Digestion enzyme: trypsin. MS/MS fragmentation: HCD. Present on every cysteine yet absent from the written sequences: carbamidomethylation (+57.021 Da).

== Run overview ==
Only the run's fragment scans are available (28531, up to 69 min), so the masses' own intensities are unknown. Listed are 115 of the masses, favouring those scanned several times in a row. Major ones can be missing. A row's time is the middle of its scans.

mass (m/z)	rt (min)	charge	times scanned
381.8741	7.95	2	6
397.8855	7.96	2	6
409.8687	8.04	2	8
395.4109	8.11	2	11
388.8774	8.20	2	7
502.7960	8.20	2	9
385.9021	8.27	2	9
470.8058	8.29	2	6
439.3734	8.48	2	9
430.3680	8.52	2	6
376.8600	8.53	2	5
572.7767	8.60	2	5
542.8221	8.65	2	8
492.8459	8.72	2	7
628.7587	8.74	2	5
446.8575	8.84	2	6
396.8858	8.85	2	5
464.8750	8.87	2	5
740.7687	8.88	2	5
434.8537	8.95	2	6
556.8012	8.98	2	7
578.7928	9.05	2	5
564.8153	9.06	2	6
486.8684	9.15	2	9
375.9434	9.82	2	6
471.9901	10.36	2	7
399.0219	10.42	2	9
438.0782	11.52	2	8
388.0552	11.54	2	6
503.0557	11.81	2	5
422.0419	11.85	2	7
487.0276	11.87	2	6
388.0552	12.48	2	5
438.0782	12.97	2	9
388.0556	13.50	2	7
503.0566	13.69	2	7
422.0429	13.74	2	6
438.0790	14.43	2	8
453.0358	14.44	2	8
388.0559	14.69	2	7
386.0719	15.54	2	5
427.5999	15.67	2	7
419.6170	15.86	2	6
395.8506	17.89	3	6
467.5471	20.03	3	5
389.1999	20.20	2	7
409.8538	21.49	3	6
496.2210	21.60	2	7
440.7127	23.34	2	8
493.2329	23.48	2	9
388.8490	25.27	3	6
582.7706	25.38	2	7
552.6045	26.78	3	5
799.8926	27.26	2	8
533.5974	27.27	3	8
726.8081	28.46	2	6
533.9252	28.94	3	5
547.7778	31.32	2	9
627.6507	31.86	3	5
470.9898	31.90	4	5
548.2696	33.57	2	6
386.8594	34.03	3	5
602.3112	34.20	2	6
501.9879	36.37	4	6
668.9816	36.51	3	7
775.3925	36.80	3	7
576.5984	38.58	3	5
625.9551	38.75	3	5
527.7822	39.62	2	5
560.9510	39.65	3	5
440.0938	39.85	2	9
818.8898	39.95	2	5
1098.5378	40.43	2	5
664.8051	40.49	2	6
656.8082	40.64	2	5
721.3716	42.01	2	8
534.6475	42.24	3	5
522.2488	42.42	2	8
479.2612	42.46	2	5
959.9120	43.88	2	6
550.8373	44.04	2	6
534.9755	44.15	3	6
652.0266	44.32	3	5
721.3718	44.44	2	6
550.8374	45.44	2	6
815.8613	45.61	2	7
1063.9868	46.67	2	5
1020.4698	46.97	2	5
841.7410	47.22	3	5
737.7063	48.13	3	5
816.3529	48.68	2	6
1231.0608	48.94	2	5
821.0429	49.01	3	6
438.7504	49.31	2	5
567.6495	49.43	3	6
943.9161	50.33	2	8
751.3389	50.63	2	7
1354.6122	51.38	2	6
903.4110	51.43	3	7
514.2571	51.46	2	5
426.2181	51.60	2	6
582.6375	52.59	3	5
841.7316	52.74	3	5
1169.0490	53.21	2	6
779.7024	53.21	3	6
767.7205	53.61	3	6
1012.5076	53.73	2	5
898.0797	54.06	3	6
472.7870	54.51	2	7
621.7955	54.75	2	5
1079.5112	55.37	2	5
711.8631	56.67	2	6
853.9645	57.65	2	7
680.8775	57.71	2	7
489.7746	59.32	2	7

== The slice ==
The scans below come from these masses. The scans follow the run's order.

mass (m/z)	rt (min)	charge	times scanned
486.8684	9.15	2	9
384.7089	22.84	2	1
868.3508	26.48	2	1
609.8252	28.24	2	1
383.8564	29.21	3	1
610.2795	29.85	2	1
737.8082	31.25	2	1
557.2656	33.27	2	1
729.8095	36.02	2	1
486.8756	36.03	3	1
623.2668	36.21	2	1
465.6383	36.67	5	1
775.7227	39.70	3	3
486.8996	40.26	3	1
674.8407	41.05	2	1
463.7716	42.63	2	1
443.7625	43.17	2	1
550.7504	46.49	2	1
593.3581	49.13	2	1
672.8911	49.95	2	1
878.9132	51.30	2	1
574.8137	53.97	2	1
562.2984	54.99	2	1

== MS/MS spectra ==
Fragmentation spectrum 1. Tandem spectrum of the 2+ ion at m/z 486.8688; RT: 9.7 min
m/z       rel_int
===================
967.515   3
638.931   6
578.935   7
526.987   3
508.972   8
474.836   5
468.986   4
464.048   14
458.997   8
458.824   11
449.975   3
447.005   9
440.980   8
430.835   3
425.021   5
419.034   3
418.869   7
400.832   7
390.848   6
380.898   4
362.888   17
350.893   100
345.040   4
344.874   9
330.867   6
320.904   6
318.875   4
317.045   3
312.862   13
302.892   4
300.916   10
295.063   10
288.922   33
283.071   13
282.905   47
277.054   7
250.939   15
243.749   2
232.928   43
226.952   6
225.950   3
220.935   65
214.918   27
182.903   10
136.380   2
Candidate: no confident match

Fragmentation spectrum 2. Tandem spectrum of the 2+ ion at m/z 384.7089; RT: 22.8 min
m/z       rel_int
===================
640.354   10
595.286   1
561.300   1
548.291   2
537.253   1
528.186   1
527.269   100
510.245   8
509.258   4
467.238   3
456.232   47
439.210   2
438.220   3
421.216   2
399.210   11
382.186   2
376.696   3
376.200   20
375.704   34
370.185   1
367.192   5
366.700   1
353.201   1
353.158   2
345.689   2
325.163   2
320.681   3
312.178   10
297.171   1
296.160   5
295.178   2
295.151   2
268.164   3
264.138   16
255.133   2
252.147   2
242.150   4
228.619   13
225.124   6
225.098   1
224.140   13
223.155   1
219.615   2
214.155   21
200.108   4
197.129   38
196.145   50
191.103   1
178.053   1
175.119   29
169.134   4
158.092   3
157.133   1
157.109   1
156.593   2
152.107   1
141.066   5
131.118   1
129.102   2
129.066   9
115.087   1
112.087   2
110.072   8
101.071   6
Candidate: QLAGSHR (secure, 98%)
Assigned peaks: a1 (101.071), H immonium (110.072), R-NH3 immonium (112.087), int(AG) (129.066), y1-H2O (157.109), y1-NH3 (158.092), y1 (175.119), a2 (214.155), y4-H2O++ (219.615), b2-H2O (224.140), int(SH) (225.098), b2-NH3 (225.124), y4++ (228.619), b2 (242.150), y5-H2O++ (255.133), y5++ (264.138), y2-NH3 (295.151), b3-H2O (295.178), b3-NH3 (296.160), y2 (312.178), y6++ (320.681), int(AGSH) (353.158), parent-H2O++ (375.704), parent-NH3++ (376.200), y3-NH3 (382.186), y3 (399.210), y4-H2O (438.220), y4-NH3 (439.210), y4 (456.232), y5-H2O (509.258), y5-NH3 (510.245), y5 (527.269), y6 (640.354)

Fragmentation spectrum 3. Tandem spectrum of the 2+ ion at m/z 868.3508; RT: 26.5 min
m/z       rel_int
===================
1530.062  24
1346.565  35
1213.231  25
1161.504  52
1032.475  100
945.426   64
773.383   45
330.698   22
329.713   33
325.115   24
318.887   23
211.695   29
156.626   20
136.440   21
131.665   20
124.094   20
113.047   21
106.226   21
Candidate: GCGDGGAESGDGGAASASPR (uncertain, 60%)
Assigned peaks: y9 (773.383), y11 (945.426), y12 (1032.475), y13 (1161.504)

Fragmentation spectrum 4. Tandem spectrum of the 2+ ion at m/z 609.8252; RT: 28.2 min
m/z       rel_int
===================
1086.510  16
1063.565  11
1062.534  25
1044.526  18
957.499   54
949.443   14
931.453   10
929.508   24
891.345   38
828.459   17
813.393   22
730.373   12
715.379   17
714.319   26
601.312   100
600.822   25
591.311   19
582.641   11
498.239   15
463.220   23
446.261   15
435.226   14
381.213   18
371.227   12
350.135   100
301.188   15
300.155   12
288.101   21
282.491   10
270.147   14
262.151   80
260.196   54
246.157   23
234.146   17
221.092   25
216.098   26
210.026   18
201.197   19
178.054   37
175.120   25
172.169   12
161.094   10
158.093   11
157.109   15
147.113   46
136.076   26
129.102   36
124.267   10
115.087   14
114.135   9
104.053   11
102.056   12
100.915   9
Candidate: RLTSEQIESR (probable, 90%)
Assigned peaks: E immonium (102.056), y1-H2O (157.109), y1-NH3 (158.093), y1 (175.120), y2 (262.151), parent-H2O++ (600.822), parent-NH3++ (601.312), b6 (715.379), b7 (828.459), a8 (929.508), y8-H2O (931.453), y8 (949.443), b8 (957.499), b9 (1044.526), y9 (1062.534)

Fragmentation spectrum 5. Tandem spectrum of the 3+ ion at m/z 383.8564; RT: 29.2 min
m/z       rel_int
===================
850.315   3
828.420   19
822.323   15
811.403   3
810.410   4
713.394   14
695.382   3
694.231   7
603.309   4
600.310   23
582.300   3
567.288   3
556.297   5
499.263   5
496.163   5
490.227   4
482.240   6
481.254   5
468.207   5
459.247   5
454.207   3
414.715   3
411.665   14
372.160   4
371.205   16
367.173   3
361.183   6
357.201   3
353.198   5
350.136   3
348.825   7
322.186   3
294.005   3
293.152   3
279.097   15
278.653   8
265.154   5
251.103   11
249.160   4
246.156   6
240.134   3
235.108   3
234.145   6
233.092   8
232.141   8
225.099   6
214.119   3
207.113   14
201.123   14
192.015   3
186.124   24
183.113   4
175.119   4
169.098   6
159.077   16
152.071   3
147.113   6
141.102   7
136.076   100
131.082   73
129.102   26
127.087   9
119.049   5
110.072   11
Candidate: SAYDLTQHSK (secure, 99%)
Assigned peaks: H immonium (110.072), y1-H2O (129.102), a2 (131.082), Y immonium (136.076), y1 (147.113), b2 (159.077), int(AY-CO) (207.113), int(HS) (225.099), y2 (234.145), int(AY) (235.108), int(YD-CO) (251.103), int(YD) (279.097), int(AYD) (350.136), y6++ (357.201), int(TQH) (367.173), y3 (371.205), y7++ (414.715), int(TQHS) (454.207), y4-H2O (481.254), y4-NH3 (482.240), y4 (499.263), y5-H2O (582.300), y5 (600.310), y6-H2O (695.382), y6 (713.394), y7-H2O (810.410), y7 (828.420)

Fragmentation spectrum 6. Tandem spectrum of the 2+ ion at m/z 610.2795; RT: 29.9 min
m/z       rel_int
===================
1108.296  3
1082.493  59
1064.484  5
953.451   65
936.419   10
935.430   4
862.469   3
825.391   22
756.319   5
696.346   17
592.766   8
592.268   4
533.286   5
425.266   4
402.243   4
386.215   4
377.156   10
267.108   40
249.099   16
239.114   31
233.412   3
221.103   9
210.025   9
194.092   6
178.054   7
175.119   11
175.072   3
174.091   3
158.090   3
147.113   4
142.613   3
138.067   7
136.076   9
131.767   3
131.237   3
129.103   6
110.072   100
Candidate: HEQEYMQVR (secure, 99%)
Assigned peaks: H immonium (110.072), Y immonium (136.076), y1-NH3 (158.090), y1 (175.119), a2 (239.114), b2-H2O (249.099), b2 (267.108), b3-H2O (377.156), y3 (402.243), y4 (533.286), y5 (696.346), y6 (825.391), y7-H2O (935.430), y7-NH3 (936.419), y7 (953.451), y8-H2O (1064.484), y8 (1082.493)

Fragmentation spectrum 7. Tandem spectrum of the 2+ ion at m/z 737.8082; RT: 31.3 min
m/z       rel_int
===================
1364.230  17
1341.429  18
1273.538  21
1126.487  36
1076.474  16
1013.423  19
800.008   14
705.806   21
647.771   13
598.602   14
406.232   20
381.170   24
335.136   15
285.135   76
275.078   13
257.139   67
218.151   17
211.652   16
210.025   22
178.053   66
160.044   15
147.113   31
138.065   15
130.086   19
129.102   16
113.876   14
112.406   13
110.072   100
Candidate: HFNCSFM(ox)ETSAK (probable, 90%)
Assigned peaks: H immonium (110.072), y1-H2O (129.102), y1-NH3 (130.086), y1 (147.113), y2 (218.151), a2 (257.139), int(NC) (275.078), b2 (285.135), b3-H2O (381.170), y4 (406.232), parent-CH4SO++ (705.806), y10-CH4SO (1126.487)

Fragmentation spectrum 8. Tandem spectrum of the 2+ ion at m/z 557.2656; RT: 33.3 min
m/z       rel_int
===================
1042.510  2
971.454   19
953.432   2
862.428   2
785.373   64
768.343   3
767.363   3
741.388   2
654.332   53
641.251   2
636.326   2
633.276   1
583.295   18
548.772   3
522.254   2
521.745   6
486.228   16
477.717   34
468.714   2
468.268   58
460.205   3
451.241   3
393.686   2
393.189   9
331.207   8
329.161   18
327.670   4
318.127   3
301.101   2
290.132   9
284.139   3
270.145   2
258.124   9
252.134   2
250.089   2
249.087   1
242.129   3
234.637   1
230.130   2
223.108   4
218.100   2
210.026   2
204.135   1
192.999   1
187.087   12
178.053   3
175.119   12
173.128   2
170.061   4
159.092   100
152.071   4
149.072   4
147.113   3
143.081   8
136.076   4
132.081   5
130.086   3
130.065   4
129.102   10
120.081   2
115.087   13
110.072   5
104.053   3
Candidate: AAWMADHGVR (secure, 99%)
Assigned peaks: M immonium (104.053), H immonium (110.072), a2 (115.087), b2 (143.081), W immonium (159.092), y1 (175.119), int(AW-CO) (230.130), int(AW) (258.124), int(WM-CO) (290.132), int(WM) (318.127), y6++ (327.670), b3 (329.161), y3 (331.207), y7++ (393.189), y4-NH3 (451.241), b4 (460.205), y4 (468.268), y8-NH3++ (477.717), y8++ (486.228), y9++ (521.745), y5 (583.295), y6-H2O (636.326), y6 (654.332), y7-H2O (767.363), y7-NH3 (768.343), y7 (785.373), y8-H2O (953.432), y8 (971.454)

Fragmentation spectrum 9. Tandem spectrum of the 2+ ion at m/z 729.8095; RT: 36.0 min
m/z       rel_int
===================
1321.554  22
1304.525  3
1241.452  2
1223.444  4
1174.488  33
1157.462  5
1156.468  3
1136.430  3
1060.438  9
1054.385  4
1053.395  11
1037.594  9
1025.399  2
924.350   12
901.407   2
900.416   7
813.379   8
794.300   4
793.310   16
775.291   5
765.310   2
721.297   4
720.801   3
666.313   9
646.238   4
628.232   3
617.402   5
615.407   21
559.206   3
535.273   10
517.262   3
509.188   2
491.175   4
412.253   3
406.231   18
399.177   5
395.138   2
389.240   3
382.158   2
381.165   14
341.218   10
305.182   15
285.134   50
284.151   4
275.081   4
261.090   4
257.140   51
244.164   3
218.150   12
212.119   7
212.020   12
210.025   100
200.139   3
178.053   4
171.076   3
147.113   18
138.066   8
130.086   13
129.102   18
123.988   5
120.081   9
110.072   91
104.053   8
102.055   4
Against scan 7, this peptide measures about 16.00 Da lighter. Shared peaks include that scan's b2, y1, y2 and y4.
Candidate: HFNCSFMETSAK (secure, 99%)
Assigned peaks: E immonium (102.055), M immonium (104.053), H immonium (110.072), F immonium (120.081), y1-H2O (129.102), y1-NH3 (130.086), y1 (147.113), y2-H2O (200.139), y2 (218.150), a2 (257.140), int(ME) (261.090), int(NC) (275.081), b2 (285.134), y3 (305.182), b3-H2O (381.165), int(CSF) (395.138), b3 (399.177), y4 (406.231), y5-H2O (517.262), y5 (535.273), b4 (559.206), b5-H2O (628.232), b5 (646.238), y6 (666.313), parent-H2O++ (720.801), parent-NH3++ (721.297), a6 (765.310), b6-H2O (775.291), b6 (793.310), y7 (813.379), y8 (900.416), b7 (924.350), a8 (1025.399), b8 (1053.395), y9 (1060.438), b9-H2O (1136.430), y10-H2O (1156.468), y10-NH3 (1157.462), y10 (1174.488), y11-NH3 (1304.525), y11 (1321.554)

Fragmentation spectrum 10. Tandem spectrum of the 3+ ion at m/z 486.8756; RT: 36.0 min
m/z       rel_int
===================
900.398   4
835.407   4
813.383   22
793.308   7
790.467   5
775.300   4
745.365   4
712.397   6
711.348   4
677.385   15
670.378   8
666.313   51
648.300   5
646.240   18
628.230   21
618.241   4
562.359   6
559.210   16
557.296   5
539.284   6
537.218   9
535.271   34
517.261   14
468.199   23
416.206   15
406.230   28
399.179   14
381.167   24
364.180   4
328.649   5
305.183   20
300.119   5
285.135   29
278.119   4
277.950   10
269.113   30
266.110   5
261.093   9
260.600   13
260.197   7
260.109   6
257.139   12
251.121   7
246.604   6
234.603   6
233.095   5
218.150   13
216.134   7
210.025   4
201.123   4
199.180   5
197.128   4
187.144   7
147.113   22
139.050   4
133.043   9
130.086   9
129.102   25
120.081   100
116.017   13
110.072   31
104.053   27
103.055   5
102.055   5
The same neutral mass as scan 9, at another charge and at about the same time. Recurring here: that scan's b6, y1, y2, y3, y4, y5, y6 and y7.
Candidate: HFNCSFMETSAK (secure, 99%)
Assigned peaks: E immonium (102.055), M immonium (104.053), H immonium (110.072), F immonium (120.081), y1-H2O (129.102), y1-NH3 (130.086), C(cam) immonium (133.043), y1 (147.113), y2-NH3 (201.123), y2 (218.150), int(ME-CO) (233.095), a2 (257.139), int(ME) (261.093), b2 (285.135), y3 (305.183), b3-H2O (381.167), b3 (399.179), y4 (406.230), y5-H2O (517.261), y5 (535.271), b4 (559.210), b5-H2O (628.230), b5 (646.240), y6-H2O (648.300), y6 (666.313), b6-H2O (775.300), b6 (793.308), y7 (813.383)

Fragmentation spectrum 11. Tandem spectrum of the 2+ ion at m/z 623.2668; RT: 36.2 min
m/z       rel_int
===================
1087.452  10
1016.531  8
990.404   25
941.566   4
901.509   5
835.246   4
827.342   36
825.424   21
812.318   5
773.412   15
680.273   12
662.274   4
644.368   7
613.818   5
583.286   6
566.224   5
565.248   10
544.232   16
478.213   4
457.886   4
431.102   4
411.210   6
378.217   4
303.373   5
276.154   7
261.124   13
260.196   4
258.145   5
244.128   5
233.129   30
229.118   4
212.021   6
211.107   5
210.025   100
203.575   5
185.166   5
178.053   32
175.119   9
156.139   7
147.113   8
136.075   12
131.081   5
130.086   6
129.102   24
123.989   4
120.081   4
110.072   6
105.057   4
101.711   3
Candidate: GTPYFDSSDEK (secure, 99%)
Assigned peaks: F immonium (120.081), y1-H2O (129.102), y1-NH3 (130.086), a2 (131.081), Y immonium (136.075), y1 (147.113), y2-H2O (258.145), y2 (276.154), y4 (478.213), y9++ (544.232), y5 (565.248), y6 (680.273), y7 (827.342), y8 (990.404), y9 (1087.452)

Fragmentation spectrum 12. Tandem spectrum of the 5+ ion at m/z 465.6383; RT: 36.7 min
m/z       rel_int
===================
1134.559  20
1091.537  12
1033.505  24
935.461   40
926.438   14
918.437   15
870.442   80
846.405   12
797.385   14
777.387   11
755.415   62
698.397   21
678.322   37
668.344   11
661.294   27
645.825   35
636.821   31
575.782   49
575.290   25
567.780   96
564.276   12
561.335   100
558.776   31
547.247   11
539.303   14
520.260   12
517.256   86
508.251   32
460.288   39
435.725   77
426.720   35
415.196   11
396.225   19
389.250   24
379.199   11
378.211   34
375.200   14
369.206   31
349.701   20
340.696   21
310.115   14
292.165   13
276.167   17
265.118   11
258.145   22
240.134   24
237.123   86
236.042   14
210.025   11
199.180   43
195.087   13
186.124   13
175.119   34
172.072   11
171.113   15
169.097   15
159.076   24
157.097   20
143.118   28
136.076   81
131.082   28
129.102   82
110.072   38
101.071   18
Candidate: KYSQGNVSAVGVTYDGHTALTR (secure, 99%)
Assigned peaks: Q immonium (101.071), H immonium (110.072), int(VG-CO) (129.102), int(SA-CO) (131.082), Y immonium (136.076), int(AV-CO) (143.118), int(VG) (157.097), int(SA) (159.076), int(AV) (171.113), int(GN) (172.072), y1 (175.119), y3-H2O++ (186.124), int(GH) (195.087), int(TY-CO) (237.123), int(VSA-H2O) (240.134), int(VSA) (258.145), int(TY) (265.118), y2 (276.167), b2 (292.165), int(DGH) (310.115), y6-H2O++ (340.696), y6++ (349.701), y7-H2O++ (369.206), y7++ (378.211), b3 (379.199), y3 (389.250), y8-H2O++ (426.720), y8++ (435.725), y4 (460.288), y9-H2O++ (508.251), y9++ (517.256), b5-NH3 (547.247), y10-H2O++ (558.776), y5 (561.335), b5 (564.276), y10++ (567.780), y12-H2O++ (636.821), y12++ (645.825), b6-NH3 (661.294), b6 (678.322), y6 (698.397), y7 (755.415), b7 (777.387), b8-H2O (846.405), y8 (870.442), b9-NH3 (918.437), b9 (935.461), y9 (1033.505), b11 (1091.537), y10 (1134.559)
Another precursor seems to contribute: LLQLEEEHVQR, charge 3, m/z 465.25; its peaks: y4 (539.303), y5 (668.344), y6 (797.385), y7 (926.438)

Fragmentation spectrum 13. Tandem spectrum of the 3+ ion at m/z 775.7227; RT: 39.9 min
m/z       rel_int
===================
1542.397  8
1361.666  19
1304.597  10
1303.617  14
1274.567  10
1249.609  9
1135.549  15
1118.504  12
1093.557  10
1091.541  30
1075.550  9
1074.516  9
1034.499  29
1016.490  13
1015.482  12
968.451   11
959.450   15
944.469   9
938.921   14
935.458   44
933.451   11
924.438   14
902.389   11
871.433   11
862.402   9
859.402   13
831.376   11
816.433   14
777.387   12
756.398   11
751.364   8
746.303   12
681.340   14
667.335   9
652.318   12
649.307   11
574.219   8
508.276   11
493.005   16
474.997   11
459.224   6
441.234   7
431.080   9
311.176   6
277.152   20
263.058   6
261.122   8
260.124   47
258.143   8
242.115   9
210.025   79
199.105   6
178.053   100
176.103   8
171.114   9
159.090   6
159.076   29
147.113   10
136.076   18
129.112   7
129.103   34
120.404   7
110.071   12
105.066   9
Candidate: KYSQGNVSAVGVTYDGHTALTR(cit) (uncertain, 40%)
Assigned peaks: H immonium (110.071), Y immonium (136.076), y1-NH3 (159.076), y1 (176.103), int(VSA) (258.143), y2-NH3 (260.124), y2 (277.152), b9-H2O++ (459.224), y7 (756.398), b7 (777.387), y8 (871.433), b18-NH3++ (924.438), b9 (935.458), b19-H2O++ (959.450), b19++ (968.451), y9-H2O (1016.490), y9 (1034.499), b11-NH3 (1074.516), b21++ (1075.550), b11 (1091.541), y10-NH3 (1118.504), y10 (1135.549)

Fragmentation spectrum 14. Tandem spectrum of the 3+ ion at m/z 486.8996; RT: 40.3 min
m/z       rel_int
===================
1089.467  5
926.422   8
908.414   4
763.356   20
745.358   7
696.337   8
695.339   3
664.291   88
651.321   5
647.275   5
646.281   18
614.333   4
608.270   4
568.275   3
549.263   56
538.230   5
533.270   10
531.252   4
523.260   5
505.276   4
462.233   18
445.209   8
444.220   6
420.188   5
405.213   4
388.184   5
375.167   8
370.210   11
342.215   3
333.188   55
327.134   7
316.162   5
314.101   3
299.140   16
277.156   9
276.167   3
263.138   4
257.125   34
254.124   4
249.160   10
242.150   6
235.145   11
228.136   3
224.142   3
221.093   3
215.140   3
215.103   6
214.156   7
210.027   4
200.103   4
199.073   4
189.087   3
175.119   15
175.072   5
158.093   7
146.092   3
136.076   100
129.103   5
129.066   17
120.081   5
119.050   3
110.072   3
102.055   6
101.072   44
Candidate: GAQLYYVDSEGTR (secure, 99%)
Assigned peaks: a2 (101.072), E immonium (102.055), b2 (129.066), Y immonium (136.076), y1-NH3 (158.093), y1 (175.119), int(AQ) (200.103), int(QL-CO) (214.156), int(VD) (215.103), int(YV-CO) (235.145), int(QL) (242.150), int(LY-CO) (249.160), b3 (257.125), int(YV) (263.138), y2 (276.167), int(LY) (277.156), int(YY-CO) (299.140), y3-NH3 (316.162), int(YY) (327.134), y3 (333.188), a4 (342.215), b4 (370.210), int(QLY) (405.213), y4-H2O (444.220), y4-NH3 (445.209), y4 (462.233), a5 (505.276), y5-H2O (531.252), b5 (533.270), y5 (549.263), int(QLYY) (568.275), y6-H2O (646.281), y6 (664.291), b6 (696.337), y7-H2O (745.358), y7 (763.356), y8-H2O (908.414), y8 (926.422)

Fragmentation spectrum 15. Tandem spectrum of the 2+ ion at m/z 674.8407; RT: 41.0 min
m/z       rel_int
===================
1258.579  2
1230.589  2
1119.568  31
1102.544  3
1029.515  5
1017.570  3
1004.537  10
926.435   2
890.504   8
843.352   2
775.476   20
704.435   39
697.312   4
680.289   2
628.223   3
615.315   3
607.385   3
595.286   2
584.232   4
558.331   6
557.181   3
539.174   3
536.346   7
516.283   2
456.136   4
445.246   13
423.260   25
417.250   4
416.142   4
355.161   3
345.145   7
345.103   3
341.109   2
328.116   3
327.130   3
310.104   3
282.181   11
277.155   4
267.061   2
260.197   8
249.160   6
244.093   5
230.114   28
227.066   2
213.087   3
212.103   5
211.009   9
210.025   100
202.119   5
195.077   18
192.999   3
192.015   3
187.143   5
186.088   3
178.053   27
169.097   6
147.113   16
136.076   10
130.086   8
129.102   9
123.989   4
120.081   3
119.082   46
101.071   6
Candidate: TQDNDAPAIYIK (secure, 99%)
Assigned peaks: Q immonium (101.071), y1-H2O (129.102), y1-NH3 (130.086), Y immonium (136.076), y1 (147.113), int(AP) (169.097), a2 (202.119), b2-H2O (212.103), b2-NH3 (213.087), b2 (230.114), int(QD) (244.093), int(IY-CO) (249.160), y2 (260.197), int(IY) (277.155), int(PAI) (282.181), b3-H2O (327.130), b3-NH3 (328.116), int(DND) (345.103), b3 (345.145), int(DAPA) (355.161), int(DNDA) (416.142), y3 (423.260), int(PAIY) (445.246), y4 (536.346), b5-NH3 (557.181), int(PAIYI) (558.331), y5 (607.385), y11-H2O++ (615.315), b6-NH3 (628.223), y6 (704.435), y7 (775.476), y8 (890.504), b9 (926.435), y9 (1004.537), y10-NH3 (1102.544), y10 (1119.568), y11-NH3 (1230.589)

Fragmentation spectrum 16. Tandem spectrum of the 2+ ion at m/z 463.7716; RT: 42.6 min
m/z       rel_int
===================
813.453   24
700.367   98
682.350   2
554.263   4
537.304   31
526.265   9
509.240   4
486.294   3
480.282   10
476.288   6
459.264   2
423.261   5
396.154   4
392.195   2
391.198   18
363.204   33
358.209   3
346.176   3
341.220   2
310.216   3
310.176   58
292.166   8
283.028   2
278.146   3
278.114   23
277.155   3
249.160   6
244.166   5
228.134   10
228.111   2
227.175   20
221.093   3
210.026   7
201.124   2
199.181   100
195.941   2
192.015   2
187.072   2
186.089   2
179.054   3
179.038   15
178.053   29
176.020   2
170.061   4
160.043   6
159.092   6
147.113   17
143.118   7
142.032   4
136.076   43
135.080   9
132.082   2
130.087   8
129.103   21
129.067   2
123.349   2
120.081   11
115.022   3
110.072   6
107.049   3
Candidate: LLYGGIYK (secure, 99%)
Assigned peaks: y1-H2O (129.103), y1-NH3 (130.087), Y immonium (136.076), y1 (147.113), a2 (199.181), int(YG) (221.093), b2 (227.175), int(GGI) (228.134), int(LY-CO) (249.160), int(LY) (277.155), int(YGG) (278.114), y2-H2O (292.166), y2 (310.176), int(LYGG) (391.198), y3 (423.261), y4 (480.282), y5 (537.304), y6 (700.367), y7 (813.453)

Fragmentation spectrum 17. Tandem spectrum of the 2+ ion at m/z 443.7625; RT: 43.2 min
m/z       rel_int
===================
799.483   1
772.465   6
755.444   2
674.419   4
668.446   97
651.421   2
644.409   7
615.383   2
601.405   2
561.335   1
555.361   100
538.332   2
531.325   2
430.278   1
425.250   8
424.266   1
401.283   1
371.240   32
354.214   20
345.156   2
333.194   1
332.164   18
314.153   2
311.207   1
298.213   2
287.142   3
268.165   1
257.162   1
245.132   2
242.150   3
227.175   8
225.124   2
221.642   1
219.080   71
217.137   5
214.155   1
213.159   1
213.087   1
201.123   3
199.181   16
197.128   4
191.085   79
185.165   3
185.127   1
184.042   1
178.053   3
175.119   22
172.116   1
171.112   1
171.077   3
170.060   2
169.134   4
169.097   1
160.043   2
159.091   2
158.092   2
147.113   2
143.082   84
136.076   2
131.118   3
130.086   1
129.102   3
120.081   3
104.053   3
Candidate: SMLLAPVR (secure, 99%)
Assigned peaks: M immonium (104.053), y1-NH3 (158.092), int(AP) (169.097), int(PV-CO) (169.134), y1 (175.119), int(LA) (185.127), a2 (191.085), int(PV) (197.128), int(LL-CO) (199.181), int(ML-CO) (217.137), b2 (219.080), y4++ (221.642), int(LL) (227.175), int(ML) (245.132), y2-NH3 (257.162), int(APV) (268.165), int(LLA) (298.213), b3-H2O (314.153), b3 (332.164), y3-NH3 (354.214), y3 (371.240), y4-H2O (424.266), y4-NH3 (425.250), y5-NH3 (538.332), y5 (555.361), y6-NH3 (651.421), y6 (668.446), y7 (799.483)
Another precursor seems to contribute: LQLTAALR, charge 2, m/z 443.28; its peaks: b2 (242.150), y4 (430.278), y5 (531.325), y6 (644.409), y7 (772.465)

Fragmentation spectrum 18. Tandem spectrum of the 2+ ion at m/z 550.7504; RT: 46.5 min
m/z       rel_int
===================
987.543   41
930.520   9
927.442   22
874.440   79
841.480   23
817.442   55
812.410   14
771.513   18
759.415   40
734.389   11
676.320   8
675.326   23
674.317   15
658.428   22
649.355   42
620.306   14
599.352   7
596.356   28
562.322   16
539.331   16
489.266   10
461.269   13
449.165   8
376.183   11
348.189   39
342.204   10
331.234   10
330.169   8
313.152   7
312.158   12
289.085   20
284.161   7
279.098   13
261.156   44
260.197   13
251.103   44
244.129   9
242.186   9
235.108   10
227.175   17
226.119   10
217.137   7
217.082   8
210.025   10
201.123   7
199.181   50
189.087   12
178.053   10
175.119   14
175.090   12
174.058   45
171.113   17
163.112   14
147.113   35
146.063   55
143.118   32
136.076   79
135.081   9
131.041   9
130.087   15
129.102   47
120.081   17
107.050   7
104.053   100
Candidate: (ac)-MDYSTISNK (secure, 99%)
Assigned peaks: M immonium (104.053), y1-H2O (129.102), y1-NH3 (130.087), Y immonium (136.076), a1 (146.063), y1 (147.113), b1 (174.058), y2-NH3 (244.129), y2 (261.156), b2 (289.085), y3 (348.189), y4 (461.269), y5 (562.322), y6 (649.355), y7 (812.410), y8 (927.442)

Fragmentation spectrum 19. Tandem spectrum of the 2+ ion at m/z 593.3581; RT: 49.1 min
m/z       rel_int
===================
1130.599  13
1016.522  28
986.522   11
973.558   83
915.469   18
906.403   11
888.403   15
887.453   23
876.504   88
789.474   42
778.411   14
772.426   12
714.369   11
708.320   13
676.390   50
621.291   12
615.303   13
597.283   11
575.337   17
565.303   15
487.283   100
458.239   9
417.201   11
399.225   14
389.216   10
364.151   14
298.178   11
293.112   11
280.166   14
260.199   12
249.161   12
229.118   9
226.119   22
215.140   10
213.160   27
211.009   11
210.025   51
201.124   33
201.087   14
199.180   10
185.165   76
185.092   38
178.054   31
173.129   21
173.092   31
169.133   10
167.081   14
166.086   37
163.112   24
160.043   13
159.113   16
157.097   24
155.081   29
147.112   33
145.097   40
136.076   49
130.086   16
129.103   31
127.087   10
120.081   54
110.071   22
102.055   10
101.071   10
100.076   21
Candidate: VLPSITSEVLK (secure, 99%)
Assigned peaks: E immonium (102.055), y1-H2O (129.103), y1-NH3 (130.086), y1 (147.112), a2 (185.165), b2 (213.160), y2 (260.199), int(LPS-H2O) (280.166), int(LPS) (298.178), int(PSIT) (399.225), int(TSEV) (417.201), y9++ (487.283), y5 (575.337), int(PSITSE) (615.303), y6 (676.390), y7 (789.474), y8 (876.504), y9 (973.558)
Another precursor seems to contribute: ATAEYLLTHEFIGNAK, charge 3, m/z 593.31; its peaks: b2 (173.092), y4 (389.216), y7 (778.411), y8 (915.469), y9 (1016.522)

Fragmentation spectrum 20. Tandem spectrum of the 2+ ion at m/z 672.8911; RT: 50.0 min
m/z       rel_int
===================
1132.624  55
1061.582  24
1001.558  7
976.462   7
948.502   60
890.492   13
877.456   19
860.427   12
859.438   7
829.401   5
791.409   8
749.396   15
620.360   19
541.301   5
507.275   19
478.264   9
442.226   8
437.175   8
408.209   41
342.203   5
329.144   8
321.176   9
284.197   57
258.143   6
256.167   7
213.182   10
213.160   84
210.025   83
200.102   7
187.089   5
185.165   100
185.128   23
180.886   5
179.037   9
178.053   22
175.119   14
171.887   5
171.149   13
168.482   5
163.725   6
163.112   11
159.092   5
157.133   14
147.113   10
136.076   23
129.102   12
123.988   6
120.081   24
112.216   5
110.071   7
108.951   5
Candidate: VIALAQELVSSSK (secure, 99%)
Assigned peaks: y1-H2O (129.102), y1 (147.113), int(IA-CO) (157.133), int(IA) (185.128), a2 (185.165), int(AQ) (200.102), b2 (213.160), int(ALA) (256.167), b3 (284.197), y3 (321.176), int(AQE) (329.144), int(ELV) (342.203), y4 (408.209), int(LAQE) (442.226), y5 (507.275), y6 (620.360), y7 (749.396), y8-NH3 (860.427), y8 (877.456), y9 (948.502), y10 (1061.582), y11 (1132.624)

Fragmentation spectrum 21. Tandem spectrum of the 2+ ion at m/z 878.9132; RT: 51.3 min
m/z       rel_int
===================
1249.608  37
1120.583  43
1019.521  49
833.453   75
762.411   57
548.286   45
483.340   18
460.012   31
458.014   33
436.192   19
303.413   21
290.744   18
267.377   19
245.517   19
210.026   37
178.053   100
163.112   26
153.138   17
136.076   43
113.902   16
Candidate: YGGTEETWATLCQLK (probable, 90%)
Assigned peaks: Y immonium (136.076), y4 (548.286), y6 (762.411), y7 (833.453), y8 (1019.521), y9 (1120.583), y10 (1249.608)

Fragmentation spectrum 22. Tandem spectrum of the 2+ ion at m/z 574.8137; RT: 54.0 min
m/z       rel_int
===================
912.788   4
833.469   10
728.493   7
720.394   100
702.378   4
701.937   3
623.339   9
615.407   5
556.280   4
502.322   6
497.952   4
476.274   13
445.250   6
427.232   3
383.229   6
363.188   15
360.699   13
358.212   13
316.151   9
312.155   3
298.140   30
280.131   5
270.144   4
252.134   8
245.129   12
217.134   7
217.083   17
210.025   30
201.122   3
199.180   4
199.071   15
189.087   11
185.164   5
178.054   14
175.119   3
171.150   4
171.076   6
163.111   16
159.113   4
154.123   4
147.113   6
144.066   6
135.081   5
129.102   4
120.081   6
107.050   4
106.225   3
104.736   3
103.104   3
Candidate: ESVIPFLSEK (secure, 99%)
Assigned peaks: F immonium (120.081), y1-H2O (129.102), y1 (147.113), a2 (189.087), b2-H2O (199.071), int(LS) (201.122), b2 (217.083), int(PF-CO) (217.134), int(PF) (245.129), b3-H2O (298.140), b3 (316.151), int(IPF) (358.212), y6++ (360.699), y3 (363.188), y4 (476.274), y5 (623.339), y6-H2O (702.378), y6 (720.394), y7 (833.469)

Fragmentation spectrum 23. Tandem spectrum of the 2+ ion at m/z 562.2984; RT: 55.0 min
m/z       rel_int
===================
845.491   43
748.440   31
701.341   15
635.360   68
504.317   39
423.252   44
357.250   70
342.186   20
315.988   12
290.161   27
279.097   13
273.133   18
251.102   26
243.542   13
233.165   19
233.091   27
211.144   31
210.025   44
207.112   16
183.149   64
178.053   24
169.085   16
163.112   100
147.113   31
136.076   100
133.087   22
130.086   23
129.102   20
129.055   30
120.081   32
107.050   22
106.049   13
Candidate: YDPIMFPLK (secure, 99%)
Assigned peaks: F immonium (120.081), y1-H2O (129.102), y1-NH3 (130.086), Y immonium (136.076), y1 (147.113), int(PI-CO) (183.149), int(PI) (211.144), a2 (251.102), b2 (279.097), int(PIM) (342.186), y3 (357.250), y7++ (423.252), y4 (504.317), y5 (635.360), y6 (748.440), y7 (845.491)

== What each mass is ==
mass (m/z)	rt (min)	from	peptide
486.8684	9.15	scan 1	no label
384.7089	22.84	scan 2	QLAGSHR
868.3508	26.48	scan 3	GCGDGGAESGDGGAASASPR (uncertain)
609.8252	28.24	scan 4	RLTSEQIESR
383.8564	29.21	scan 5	SAYDLTQHSK
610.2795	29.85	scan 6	HEQEYMQVR
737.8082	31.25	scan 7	HFNCSFM(ox)ETSAK
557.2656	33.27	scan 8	AAWMADHGVR
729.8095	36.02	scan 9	HFNCSFMETSAK
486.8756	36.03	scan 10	HFNCSFMETSAK
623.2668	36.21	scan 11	GTPYFDSSDEK
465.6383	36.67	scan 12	KYSQGNVSAVGVTYDGHTALTR
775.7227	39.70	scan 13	KYSQGNVSAVGVTYDGHTALTR(cit) (only a guess)
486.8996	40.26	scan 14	GAQLYYVDSEGTR
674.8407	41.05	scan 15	TQDNDAPAIYIK
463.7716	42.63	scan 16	LLYGGIYK
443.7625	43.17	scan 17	SMLLAPVR
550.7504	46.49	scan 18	(ac)-MDYSTISNK
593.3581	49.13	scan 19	VLPSITSEVLK
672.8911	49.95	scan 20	VIALAQELVSSSK
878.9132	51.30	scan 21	YGGTEETWATLCQLK
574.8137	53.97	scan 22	ESVIPFLSEK
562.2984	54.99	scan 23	YDPIMFPLK